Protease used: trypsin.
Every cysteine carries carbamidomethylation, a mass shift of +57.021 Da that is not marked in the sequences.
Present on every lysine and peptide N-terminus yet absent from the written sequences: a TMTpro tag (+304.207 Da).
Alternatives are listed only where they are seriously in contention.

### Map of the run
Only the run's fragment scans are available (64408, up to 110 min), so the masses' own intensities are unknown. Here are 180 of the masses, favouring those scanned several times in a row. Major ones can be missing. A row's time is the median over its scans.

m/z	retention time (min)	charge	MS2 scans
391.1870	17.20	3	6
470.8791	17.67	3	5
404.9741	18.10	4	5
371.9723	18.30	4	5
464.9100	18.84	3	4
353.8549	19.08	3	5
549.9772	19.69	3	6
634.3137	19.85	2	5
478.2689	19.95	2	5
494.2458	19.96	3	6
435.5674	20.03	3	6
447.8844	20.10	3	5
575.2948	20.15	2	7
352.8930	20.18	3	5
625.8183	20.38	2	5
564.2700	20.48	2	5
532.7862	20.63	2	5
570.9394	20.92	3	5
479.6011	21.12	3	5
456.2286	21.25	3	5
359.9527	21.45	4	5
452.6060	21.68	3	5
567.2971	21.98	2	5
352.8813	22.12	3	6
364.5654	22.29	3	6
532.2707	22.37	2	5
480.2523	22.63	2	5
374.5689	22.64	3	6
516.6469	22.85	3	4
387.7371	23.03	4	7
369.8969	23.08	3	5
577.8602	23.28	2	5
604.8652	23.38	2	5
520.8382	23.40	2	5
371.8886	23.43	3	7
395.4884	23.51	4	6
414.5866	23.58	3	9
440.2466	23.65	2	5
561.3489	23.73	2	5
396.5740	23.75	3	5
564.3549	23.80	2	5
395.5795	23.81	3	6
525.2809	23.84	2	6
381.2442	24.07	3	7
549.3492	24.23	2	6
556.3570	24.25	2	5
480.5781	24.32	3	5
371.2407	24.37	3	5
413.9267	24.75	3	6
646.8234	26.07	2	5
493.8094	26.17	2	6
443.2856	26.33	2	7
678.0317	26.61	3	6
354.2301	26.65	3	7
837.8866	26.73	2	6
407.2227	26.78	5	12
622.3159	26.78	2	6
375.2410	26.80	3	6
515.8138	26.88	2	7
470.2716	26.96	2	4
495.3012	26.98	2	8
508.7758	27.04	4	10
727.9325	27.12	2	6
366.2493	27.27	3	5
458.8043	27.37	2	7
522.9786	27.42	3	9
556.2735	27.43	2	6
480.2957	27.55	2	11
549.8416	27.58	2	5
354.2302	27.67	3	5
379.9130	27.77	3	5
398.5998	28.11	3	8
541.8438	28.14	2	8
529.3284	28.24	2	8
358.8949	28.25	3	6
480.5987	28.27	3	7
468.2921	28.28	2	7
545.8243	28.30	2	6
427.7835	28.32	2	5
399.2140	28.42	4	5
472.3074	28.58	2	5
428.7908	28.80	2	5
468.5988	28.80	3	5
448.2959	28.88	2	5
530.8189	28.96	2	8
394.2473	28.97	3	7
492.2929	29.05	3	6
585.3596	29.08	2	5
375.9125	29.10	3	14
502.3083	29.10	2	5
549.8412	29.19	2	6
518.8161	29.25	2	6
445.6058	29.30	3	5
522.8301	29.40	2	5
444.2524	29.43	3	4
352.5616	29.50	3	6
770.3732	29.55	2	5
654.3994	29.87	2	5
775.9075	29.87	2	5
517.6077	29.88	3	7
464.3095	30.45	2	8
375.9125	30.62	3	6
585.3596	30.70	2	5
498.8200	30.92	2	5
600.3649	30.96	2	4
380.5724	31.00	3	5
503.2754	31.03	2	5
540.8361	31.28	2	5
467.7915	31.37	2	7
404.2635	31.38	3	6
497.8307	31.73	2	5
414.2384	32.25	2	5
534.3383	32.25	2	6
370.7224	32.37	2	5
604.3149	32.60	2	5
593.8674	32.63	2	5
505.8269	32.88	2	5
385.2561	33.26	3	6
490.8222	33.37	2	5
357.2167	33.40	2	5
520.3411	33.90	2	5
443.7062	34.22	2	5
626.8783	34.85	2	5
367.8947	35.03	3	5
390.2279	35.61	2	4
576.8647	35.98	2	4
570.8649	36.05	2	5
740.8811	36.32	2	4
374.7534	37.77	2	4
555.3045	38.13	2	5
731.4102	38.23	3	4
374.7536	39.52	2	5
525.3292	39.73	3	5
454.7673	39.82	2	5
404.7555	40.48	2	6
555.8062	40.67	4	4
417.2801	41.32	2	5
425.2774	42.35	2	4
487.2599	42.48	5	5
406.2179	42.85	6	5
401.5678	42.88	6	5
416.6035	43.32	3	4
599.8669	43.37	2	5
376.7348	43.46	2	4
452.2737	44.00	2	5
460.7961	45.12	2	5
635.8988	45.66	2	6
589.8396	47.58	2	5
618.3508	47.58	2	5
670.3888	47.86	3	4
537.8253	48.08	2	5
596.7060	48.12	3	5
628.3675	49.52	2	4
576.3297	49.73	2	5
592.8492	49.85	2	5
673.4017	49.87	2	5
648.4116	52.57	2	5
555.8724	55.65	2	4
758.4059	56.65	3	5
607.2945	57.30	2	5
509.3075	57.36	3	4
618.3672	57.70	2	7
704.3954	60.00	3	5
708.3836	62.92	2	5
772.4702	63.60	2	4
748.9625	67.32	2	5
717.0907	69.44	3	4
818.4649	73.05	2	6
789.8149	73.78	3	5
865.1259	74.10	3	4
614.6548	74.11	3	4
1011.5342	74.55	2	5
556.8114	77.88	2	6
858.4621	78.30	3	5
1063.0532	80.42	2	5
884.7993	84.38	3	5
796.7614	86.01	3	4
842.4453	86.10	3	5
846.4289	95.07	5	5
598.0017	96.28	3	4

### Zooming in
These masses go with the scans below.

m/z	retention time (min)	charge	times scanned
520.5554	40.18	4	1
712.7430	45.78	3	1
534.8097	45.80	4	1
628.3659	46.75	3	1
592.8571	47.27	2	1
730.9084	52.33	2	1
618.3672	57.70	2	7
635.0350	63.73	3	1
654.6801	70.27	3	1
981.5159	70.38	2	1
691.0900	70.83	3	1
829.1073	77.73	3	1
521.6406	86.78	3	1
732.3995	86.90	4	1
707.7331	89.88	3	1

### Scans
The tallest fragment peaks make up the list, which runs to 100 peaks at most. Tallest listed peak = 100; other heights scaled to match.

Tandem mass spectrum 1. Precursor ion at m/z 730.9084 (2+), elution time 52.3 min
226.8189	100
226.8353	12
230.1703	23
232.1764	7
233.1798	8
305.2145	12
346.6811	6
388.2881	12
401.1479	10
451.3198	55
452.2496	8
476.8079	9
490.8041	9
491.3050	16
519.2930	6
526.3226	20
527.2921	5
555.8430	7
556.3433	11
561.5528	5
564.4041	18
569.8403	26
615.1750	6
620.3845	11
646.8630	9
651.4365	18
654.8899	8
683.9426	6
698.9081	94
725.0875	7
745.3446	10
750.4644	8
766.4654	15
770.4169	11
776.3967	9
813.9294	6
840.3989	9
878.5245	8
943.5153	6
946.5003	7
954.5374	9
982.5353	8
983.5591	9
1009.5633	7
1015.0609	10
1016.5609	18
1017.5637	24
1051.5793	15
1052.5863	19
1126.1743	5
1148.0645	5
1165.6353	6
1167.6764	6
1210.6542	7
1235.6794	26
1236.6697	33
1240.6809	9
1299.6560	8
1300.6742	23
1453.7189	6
Putative peptide: M[Oxidation]MGAEGLK [90%]
Fragment ions:
* 698.91 = precursor-CH4SO++
* 451.32 = y1+
* 564.40 = y2+
* 305.21 = tag ion
* 776.40 = b5-CH4SO+
* 840.40 = b5+
* 452.25 = b1+
* 750.46 = y4+
* 878.52 = y6+
* 946.50 = b7-CH4SO+
* 1009.56 = y7+
* 519.29 = b2-CH4SO+

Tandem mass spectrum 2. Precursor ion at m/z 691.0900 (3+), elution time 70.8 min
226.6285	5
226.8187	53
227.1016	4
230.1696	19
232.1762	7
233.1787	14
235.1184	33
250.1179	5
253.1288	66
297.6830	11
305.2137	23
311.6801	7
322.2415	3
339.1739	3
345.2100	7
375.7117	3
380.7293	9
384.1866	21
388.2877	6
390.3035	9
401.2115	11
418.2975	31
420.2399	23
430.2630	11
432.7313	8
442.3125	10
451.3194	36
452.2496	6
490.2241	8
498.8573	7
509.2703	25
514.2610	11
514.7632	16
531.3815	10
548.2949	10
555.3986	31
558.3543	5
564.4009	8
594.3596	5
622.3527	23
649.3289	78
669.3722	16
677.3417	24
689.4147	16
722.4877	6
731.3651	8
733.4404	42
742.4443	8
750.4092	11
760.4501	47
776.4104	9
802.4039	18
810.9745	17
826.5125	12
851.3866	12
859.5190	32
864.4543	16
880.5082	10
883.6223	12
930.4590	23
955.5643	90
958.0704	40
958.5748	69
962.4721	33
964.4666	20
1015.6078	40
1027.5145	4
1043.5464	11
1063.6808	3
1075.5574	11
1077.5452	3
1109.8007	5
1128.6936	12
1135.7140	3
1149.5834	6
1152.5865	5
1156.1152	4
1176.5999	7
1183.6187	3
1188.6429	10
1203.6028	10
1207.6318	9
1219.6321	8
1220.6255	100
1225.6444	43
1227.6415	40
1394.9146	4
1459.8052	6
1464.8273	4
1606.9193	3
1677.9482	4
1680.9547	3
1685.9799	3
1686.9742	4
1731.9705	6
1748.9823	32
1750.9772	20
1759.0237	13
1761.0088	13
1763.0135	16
Putative peptide: DQEVADLLKK [90%]
Fragment ions:
* 451.32 = y1+
* 962.47 = b6+
* 555.40 = y4++
* 677.34 = b3+
* 420.24 = b1+
* 305.21 = tag ion
* 810.97 = b9++
* 883.62 = y2+
* 826.51 = y9++
* 1075.56 = b7+
* 548.29 = b2+
* 1188.64 = b8+
* 442.31 = y2++
* 776.41 = b4+
* 498.86 = y3++
* 1109.80 = y4+
* 1394.91 = y7+
Likely also present: M[Oxidation]GLQNYLQAQIREEG, charge 3, m/z 690.69; its peaks: y4+ 490.22, b2+ 509.27, b3+ 622.35, y6+ 731.37, b4+ 750.41, y7+ 802.40, b5+ 864.45, y8+ 930.46, b6+ 1027.51, y9+ 1043.55

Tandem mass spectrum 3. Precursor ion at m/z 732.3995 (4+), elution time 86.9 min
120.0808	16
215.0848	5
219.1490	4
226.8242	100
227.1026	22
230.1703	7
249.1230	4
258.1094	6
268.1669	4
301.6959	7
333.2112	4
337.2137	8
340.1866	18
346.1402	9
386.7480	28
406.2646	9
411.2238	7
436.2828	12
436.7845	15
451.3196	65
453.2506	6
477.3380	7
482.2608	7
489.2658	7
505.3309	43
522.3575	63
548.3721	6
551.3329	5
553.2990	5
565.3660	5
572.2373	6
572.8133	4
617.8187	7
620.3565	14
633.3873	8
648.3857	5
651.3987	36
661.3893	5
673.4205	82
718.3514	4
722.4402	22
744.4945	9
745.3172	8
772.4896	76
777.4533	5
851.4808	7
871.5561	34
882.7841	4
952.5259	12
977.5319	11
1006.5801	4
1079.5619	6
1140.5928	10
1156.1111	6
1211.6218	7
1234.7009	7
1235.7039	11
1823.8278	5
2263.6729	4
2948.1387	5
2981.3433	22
Putative peptide: TVPAVVFTDPEIAAAGMTEAEAK [99%]
Fragment ions:
* 673.42 = b4+
* 772.49 = b5+
* 451.32 = y1+
* 522.36 = y2+
* 505.33 = b2+
* 651.40 = y3+
* 871.56 = b6+
* 227.10 = int. PE
* 722.44 = y4+
* 340.19 = int. PEI
* 120.08 = Imm-F
* 952.53 = y6+
* 1235.70 = b9+ 13C
* 1140.59 = y8+
* 744.49 = a5+
* 406.26 = b1+
* 633.39 = y3-H2O+
* 1234.70 = b9+
* 411.22 = int. PEIA
* 851.48 = y5+
* 1211.62 = y9+
* 477.34 = a2+
* 482.26 = int. PEIAA
* 553.30 = int. PEIAAA
* 249.12 = int. FT
* 268.17 = int. VPA

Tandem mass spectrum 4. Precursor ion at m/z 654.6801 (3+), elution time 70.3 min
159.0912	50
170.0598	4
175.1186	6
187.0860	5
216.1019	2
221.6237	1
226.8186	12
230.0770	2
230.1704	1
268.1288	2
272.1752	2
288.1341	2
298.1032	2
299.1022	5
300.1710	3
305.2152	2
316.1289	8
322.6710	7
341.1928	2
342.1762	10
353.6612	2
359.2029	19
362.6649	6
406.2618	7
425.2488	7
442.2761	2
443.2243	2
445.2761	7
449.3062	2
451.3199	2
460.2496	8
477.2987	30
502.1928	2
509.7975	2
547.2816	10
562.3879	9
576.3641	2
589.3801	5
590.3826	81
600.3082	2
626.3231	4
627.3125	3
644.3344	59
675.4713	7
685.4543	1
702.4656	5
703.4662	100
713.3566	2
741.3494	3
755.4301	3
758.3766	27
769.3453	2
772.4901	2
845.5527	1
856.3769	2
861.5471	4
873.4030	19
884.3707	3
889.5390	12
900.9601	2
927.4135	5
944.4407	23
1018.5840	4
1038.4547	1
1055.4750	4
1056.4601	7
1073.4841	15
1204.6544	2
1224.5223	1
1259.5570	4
Putative peptide: TALLWEADNPSTPSR [99%]
Fragment ions:
* 703.47 = b4+
* 590.38 = b3+
* 644.33 = y6+
* 159.09 = Imm-W
* 477.30 = b2+
* 758.38 = y7+
* 944.44 = y9+
* 359.20 = y3+
* 873.40 = y8+
* 1073.48 = y10+
* 889.54 = b5+
* 547.28 = y5+
* 342.18 = y3-NH3+
* 562.39 = a3+
* 316.13 = int. WE
* 460.25 = y4+
* 406.26 = b1+
* 322.67 = y6++
* 1056.46 = y10-NH3+
* 675.47 = a4+
* 175.12 = y1+
* 927.41 = y9-NH3+
* 1055.48 = y10-H2O+
* 1018.58 = b6+
* 1259.56 = y11+
* 861.55 = a5+
* 626.32 = y6-H2O+
* 300.17 = int. LW
* 741.35 = y7-NH3+
* 627.31 = y6-NH3+
* 230.08 = int. DN
* 288.13 = int. WE-CO
* 305.22 = tag ion
* 856.38 = y8-NH3+
* 1204.65 = b8+
* 341.19 = y3-H2O+
* 449.31 = a2+
* 502.19 = int. WEAD
* 443.22 = y4-NH3+
* 272.18 = int. LW-CO
* 221.62 = y4-H2O++
* 685.45 = b4-H2O+

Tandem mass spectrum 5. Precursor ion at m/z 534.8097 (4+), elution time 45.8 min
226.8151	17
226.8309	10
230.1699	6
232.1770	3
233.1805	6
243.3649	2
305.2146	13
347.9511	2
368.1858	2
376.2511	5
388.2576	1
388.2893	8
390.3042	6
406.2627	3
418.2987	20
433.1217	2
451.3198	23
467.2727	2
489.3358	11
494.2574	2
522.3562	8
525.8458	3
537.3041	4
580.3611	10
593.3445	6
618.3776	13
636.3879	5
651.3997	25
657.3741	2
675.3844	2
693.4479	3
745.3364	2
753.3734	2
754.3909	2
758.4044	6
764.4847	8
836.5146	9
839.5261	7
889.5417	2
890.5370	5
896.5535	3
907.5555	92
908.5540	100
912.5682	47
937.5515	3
Putative peptide: TMTDKQSDVAK [90%]
Fragment ions:
* 451.32 = y1+
* 305.21 = tag ion
* 522.36 = y2+
* 593.34 = b5++
* 758.40 = b8++
* 537.30 = b2+
* 406.26 = b1+
* 753.37 = b4+
* 657.37 = b6++
* 467.27 = y6-H2O++

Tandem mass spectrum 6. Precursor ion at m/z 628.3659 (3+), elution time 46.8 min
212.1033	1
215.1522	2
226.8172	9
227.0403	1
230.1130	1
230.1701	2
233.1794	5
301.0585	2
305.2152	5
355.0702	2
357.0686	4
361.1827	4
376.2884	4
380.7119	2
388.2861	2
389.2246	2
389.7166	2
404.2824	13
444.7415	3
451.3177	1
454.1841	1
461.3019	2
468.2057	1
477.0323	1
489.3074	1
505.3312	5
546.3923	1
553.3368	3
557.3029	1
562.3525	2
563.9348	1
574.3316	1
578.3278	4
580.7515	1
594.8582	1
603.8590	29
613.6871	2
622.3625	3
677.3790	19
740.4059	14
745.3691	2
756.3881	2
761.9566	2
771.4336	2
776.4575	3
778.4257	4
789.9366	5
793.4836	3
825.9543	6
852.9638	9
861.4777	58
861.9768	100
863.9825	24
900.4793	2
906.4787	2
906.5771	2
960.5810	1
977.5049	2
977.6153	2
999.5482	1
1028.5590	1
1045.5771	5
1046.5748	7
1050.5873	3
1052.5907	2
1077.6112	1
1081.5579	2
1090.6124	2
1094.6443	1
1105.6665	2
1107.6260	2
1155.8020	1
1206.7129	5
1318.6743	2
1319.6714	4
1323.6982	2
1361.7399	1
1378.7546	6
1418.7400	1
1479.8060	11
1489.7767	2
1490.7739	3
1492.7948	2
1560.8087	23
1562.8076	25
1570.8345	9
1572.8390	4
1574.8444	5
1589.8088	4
Putative peptide: VTGDTQALKGER [99%]
Fragment ions:
* 603.86 = y8++
* 677.38 = b4+
* 740.41 = y11++
* 404.28 = b1+
* 1479.81 = y11+
* 1378.75 = y10+
* 305.22 = tag ion
* 505.33 = b2+
* 1206.71 = y8+
* 361.18 = y3+
* 376.29 = a1+
* 778.43 = b5+
* 793.48 = y4+
* 553.34 = y7++
* 622.36 = precursor-H2O+++
* 776.46 = y4-NH3+
* 562.35 = b3+
* 761.96 = b9++
* 906.58 = y5+
* 977.62 = y6+
* 906.48 = b6+
* 1105.67 = y7+
* 1090.61 = b8+
* 489.31 = y6++
* 594.86 = y8-H2O++
* 1361.74 = y10-NH3+
* 960.58 = y6-NH3+

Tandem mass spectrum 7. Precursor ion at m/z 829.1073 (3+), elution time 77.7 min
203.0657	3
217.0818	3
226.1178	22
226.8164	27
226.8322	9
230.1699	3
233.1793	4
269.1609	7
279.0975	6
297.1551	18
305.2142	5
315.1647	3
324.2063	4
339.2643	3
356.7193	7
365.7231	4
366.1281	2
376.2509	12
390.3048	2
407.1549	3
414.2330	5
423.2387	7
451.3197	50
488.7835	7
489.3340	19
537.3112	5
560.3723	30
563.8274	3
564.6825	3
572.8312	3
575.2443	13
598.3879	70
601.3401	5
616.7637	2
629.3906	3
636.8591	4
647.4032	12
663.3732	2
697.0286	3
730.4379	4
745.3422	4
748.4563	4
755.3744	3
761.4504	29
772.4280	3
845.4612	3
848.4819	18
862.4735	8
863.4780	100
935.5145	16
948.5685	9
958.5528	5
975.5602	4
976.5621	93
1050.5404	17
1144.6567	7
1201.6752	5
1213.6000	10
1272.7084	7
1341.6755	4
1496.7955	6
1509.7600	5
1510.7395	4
Putative peptide: ALASTDLPAGAYDSSYFK [99%]
Fragment ions:
* 863.48 = b6+
* 976.56 = b7+
* 598.39 = y2+
* 451.32 = y1+
* 560.37 = b3+
* 761.45 = y3+
* 226.12 = int. PAG
* 489.33 = b2+
* 297.16 = int. PAGA
* 848.48 = y4+
* 1050.54 = y6+
* 935.51 = y5+
* 575.24 = int. PAGAYD
* 376.25 = b1+
* 647.40 = b4+
* 1213.60 = y7+
* 948.57 = a7+
* 1272.71 = b11+
* 1144.66 = b9+
* 279.10 = int. YD
* 958.55 = b7-H2O+
* 305.21 = tag ion
* 1509.76 = y11+
* 1201.68 = b10+
* 730.44 = b5-H2O+
* 748.46 = b5+
* 629.39 = b4-H2O+
* 407.15 = int. GAYD
* 755.37 = y11++
* 845.46 = b6-H2O+
* 203.07 = int. DS
* 217.08 = int. TD
* 366.13 = int. YDS

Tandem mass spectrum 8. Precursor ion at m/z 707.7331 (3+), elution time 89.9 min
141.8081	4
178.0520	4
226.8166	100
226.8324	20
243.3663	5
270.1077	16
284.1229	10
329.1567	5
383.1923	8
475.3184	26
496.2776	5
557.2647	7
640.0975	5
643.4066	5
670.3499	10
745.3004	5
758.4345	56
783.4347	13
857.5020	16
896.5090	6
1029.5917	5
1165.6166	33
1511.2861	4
Putative peptide: GLPADVVPGDILLLDD[Dehydrated]GR [80%]; alternatively GLPADVVPGDILLLD[Dehydrated]DGR [5%]
Too few site-determining ions to place the modification firmly.
Fragment ions for the first candidate:
* 758.43 = b5+
* 1165.62 = y11+
* 475.32 = b2+
* 857.50 = b6+
* 270.11 = int. PGD
* 783.43 = y7+
* 284.12 = int. PAD
* 670.35 = y6+
* 383.19 = int. PADV
* 557.26 = y5+
* 896.51 = y8+
* 329.16 = y3+
* 643.41 = b4+
* 496.28 = int. PGDIL

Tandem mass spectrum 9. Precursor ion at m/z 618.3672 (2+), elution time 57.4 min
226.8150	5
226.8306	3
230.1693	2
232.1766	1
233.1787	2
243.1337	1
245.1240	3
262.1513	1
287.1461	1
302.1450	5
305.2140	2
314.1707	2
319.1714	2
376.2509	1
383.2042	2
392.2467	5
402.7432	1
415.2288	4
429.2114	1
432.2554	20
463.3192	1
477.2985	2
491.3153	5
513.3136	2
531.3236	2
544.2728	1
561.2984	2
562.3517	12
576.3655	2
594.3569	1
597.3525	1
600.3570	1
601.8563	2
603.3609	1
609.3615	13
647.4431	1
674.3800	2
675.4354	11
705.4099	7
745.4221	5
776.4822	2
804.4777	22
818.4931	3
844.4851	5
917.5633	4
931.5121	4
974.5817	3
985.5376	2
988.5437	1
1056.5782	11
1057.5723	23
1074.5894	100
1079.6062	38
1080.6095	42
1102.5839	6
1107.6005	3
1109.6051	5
Putative peptide: SVALELGSR [99%]
Fragment ions:
* 804.48 = b5+
* 432.26 = y4+
* 609.36 = precursor-H2O++
* 562.35 = b3+
* 675.44 = b4+
* 745.42 = y7+
* 844.49 = y8+
* 392.25 = b1+
* 302.15 = y3-NH3+
* 491.32 = b2+
* 415.23 = y4-NH3+
* 917.56 = b6+
* 974.58 = b7+
* 245.12 = y2-NH3+
* 305.21 = tag ion
* 674.38 = y6+
* 319.17 = y3+
* 776.48 = a5+
* 561.30 = y5+
* 314.17 = int. ALE
* 647.44 = a4+
* 262.15 = y2+
* 544.27 = y5-NH3+
* 463.32 = a2+

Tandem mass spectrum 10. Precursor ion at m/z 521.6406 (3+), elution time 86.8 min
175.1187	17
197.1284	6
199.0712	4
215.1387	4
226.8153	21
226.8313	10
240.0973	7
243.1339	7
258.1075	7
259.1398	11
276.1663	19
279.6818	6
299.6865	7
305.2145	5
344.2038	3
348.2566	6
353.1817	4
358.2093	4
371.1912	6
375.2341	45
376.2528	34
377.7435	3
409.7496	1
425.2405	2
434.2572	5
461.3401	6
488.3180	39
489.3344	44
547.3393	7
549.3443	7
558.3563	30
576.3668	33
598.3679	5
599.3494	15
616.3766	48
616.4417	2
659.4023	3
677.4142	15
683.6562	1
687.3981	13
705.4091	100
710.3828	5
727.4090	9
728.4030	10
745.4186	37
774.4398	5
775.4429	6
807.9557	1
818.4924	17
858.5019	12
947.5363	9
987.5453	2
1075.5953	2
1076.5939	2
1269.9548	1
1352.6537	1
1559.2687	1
Putative peptide: ALSELEQIVTR [99%]
Fragment ions:
* 705.41 = b4+
* 616.38 = y5+
* 375.23 = y3+
* 489.33 = b2+
* 488.32 = y4+
* 745.42 = y6+
* 376.25 = b1+
* 576.37 = b3+
* 558.36 = b3-H2O+
* 276.17 = y2+
* 175.12 = y1+
* 818.49 = b5+
* 599.35 = y5-NH3+
* 677.41 = a4+
* 687.40 = b4-H2O+
* 858.50 = y7+
* 259.14 = y2-NH3+
* 727.41 = y6-H2O+
* 947.54 = b6+
* 240.10 = int. EQ-H2O
* 243.13 = int. EL
* 299.69 = y5-H2O++
* 258.11 = int. EQ
* 371.19 = int. LEQ
* 348.26 = a1+
* 461.34 = a2+
* 305.21 = tag ion
* 598.37 = y5-H2O+
* 358.21 = y3-NH3+
* 353.18 = int. LEQ-H2O
* 215.14 = int. EL-CO
* 1076.59 = b7+ 13C
* 987.55 = y8+
* 1075.60 = b7+

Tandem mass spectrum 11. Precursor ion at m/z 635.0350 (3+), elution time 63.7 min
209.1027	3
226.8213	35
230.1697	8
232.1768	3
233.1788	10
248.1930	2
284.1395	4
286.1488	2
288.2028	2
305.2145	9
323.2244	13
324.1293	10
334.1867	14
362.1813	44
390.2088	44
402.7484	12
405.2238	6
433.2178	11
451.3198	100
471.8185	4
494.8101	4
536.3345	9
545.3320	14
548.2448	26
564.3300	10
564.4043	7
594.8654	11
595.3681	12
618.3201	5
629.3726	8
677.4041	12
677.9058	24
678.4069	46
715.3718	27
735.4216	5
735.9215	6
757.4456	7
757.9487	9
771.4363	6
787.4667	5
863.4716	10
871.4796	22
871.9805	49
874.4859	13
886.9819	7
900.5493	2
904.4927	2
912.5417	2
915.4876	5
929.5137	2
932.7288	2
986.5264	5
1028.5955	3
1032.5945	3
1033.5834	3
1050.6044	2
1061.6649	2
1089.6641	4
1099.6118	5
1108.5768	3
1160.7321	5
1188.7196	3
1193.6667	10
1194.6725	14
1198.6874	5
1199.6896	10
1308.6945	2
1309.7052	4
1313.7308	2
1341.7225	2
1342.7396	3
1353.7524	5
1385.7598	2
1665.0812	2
Putative peptide: unassigned

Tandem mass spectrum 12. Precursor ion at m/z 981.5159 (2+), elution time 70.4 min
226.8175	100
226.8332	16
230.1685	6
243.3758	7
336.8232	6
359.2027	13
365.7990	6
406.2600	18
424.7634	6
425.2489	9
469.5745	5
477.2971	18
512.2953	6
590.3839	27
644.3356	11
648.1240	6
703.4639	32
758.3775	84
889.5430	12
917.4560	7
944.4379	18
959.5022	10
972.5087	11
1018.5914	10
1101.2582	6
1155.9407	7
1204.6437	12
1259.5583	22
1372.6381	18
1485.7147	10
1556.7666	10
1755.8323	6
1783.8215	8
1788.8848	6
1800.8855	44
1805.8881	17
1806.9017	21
The same neutral mass as scan 4, at another charge and at about the same time. Shared peaks include that scan's b5+, b6+, b8+, y3+, y6+, y7+, y9+ and y11+.
Putative peptide: TALLWEADNPSTPSR [99%]
Fragment ions:
* 758.38 = y7+
* 703.46 = b4+
* 590.38 = b3+
* 1259.56 = y11+
* 944.44 = y9+
* 1372.64 = y12+
* 477.30 = b2+
* 406.26 = b1+
* 359.20 = y3+
* 889.54 = b5+
* 1204.64 = b8+
* 972.51 = precursor-H2O++
* 644.34 = y6+
* 1018.59 = b6+
* 1485.71 = y13+
* 1556.77 = y14+

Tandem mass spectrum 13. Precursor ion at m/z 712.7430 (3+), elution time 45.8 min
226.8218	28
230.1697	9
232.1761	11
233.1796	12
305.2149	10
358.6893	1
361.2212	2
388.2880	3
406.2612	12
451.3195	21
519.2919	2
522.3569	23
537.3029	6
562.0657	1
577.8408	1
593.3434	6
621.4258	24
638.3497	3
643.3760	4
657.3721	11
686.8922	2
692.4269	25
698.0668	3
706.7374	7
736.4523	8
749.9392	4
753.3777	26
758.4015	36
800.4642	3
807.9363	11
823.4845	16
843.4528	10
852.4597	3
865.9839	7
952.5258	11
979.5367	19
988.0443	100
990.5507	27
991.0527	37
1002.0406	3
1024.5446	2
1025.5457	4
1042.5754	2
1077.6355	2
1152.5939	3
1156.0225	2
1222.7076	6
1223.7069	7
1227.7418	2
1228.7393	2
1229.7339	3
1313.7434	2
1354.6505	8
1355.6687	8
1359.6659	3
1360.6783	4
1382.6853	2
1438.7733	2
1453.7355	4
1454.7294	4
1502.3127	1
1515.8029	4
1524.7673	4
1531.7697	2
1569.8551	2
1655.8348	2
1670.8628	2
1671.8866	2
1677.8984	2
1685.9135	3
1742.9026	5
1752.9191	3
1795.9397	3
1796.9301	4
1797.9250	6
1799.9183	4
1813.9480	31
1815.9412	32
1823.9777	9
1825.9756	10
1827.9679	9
The same neutral mass as scan 5, at another charge and at about the same time. Recurring here: that scan's b1+, b2+, b4+, b5++, b6++, b8++, y1+ and y2+.
Putative peptide: TMTDKQSDVAK [99%]
Fragment ions:
* 758.40 = b8++
* 753.38 = b4+
* 692.43 = y7++
* 621.43 = y3+
* 522.36 = y2+
* 451.32 = y1+
* 823.48 = y5+
* 406.26 = b1+
* 657.37 = b6++
* 807.94 = b9++
* 843.45 = b10++
* 305.21 = tag ion
* 736.45 = y4+
* 706.74 = precursor-H2O+++
* 865.98 = y10++
* 537.30 = b2+
* 593.34 = b5++
* 1515.80 = b8+
* 749.94 = y8++
* 638.35 = b3+
* 800.46 = y9++
* 1685.91 = b10+
* 519.29 = b2-H2O+
* 1313.74 = b6+

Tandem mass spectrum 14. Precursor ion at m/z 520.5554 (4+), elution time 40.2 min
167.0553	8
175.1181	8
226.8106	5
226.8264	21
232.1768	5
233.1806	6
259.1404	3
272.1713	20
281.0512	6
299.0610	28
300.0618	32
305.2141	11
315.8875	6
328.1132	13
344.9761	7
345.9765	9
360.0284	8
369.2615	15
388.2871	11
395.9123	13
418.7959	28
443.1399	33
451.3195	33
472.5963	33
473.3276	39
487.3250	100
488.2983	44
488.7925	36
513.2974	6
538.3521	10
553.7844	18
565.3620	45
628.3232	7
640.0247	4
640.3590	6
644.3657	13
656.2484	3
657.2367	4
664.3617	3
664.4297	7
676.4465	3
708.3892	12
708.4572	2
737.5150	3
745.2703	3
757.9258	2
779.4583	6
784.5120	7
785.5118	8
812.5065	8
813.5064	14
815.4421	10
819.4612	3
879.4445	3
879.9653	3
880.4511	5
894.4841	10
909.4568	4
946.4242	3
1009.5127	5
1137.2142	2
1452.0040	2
Putative peptide: KVHPN[Deamidated]DDVNK [99%]
Fragment ions:
* 487.33 = b3++
* 565.36 = y2+
* 472.60 = b7+++
* 451.32 = y1+
* 443.14 = int. PN[Deamidated]DD
* 418.80 = b2++
* 553.78 = y7++
* 369.26 = b1++
* 328.11 = int. PN[Deamidated]D
* 395.91 = b5+++
* 708.39 = b7++
* 305.21 = tag ion
* 894.48 = y5+
* 664.43 = y3+
* 779.46 = y4+
* 1009.51 = y6+
* 737.52 = b1+
* 656.25 = int. PN[Deamidated]DDVN
* 757.93 = b8++

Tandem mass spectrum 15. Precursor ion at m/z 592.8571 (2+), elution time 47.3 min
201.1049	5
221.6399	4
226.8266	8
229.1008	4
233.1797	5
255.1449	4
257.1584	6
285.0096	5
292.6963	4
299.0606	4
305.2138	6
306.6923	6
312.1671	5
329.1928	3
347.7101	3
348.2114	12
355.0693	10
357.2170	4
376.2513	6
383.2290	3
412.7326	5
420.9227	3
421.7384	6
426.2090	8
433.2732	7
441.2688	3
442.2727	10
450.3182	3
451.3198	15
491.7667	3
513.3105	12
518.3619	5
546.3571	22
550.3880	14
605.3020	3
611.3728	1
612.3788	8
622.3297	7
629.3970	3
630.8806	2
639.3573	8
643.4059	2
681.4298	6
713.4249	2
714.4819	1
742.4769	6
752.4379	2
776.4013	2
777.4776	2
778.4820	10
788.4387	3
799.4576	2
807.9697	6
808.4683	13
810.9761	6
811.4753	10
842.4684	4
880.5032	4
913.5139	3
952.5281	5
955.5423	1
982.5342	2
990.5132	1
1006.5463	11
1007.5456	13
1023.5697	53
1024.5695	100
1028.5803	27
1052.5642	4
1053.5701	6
Putative peptide: AGLPVNGPR [99%]
Fragment ions:
* 546.36 = b3+
* 639.36 = y6+
* 426.21 = y4-NH3+
* 433.27 = b2+
* 622.33 = y6-NH3+
* 305.21 = tag ion
* 742.48 = b5+
* 376.25 = b1+
* 518.36 = a3+
* 312.17 = y3-NH3+
* 255.14 = y2-NH3+
* 329.19 = y3+
* 752.44 = y7+
* 643.41 = b4+
* 714.48 = a5+
Likely also present: HAVTEASPMVK, charge 3, m/z 593.34; its peaks: y1+ 451.32, b2+ 513.31, y2+ 550.39, b3+ 612.38, y3+ 681.43, b4+ 713.42, y4+ 778.48, b5+ 842.47

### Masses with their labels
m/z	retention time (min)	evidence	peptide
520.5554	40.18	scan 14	KVHPN[Deamidated]DDVNK
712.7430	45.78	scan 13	TMTDKQSDVAK
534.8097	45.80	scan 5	TMTDKQSDVAK
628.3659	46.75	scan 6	VTGDTQALKGER
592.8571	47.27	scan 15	AGLPVNGPR
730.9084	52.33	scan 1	M[Oxidation]MGAEGLK
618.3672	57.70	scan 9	SVALELGSR
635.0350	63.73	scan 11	unlabelled
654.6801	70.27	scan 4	TALLWEADNPSTPSR
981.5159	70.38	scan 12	TALLWEADNPSTPSR
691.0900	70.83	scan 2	DQEVADLLKK
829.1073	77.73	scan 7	ALASTDLPAGAYDSSYFK
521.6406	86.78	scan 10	ALSELEQIVTR
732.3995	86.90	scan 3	TVPAVVFTDPEIAAAGMTEAEAK
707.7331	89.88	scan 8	GLPADVVPGDILLLDD[Dehydrated]GR (site uncertain)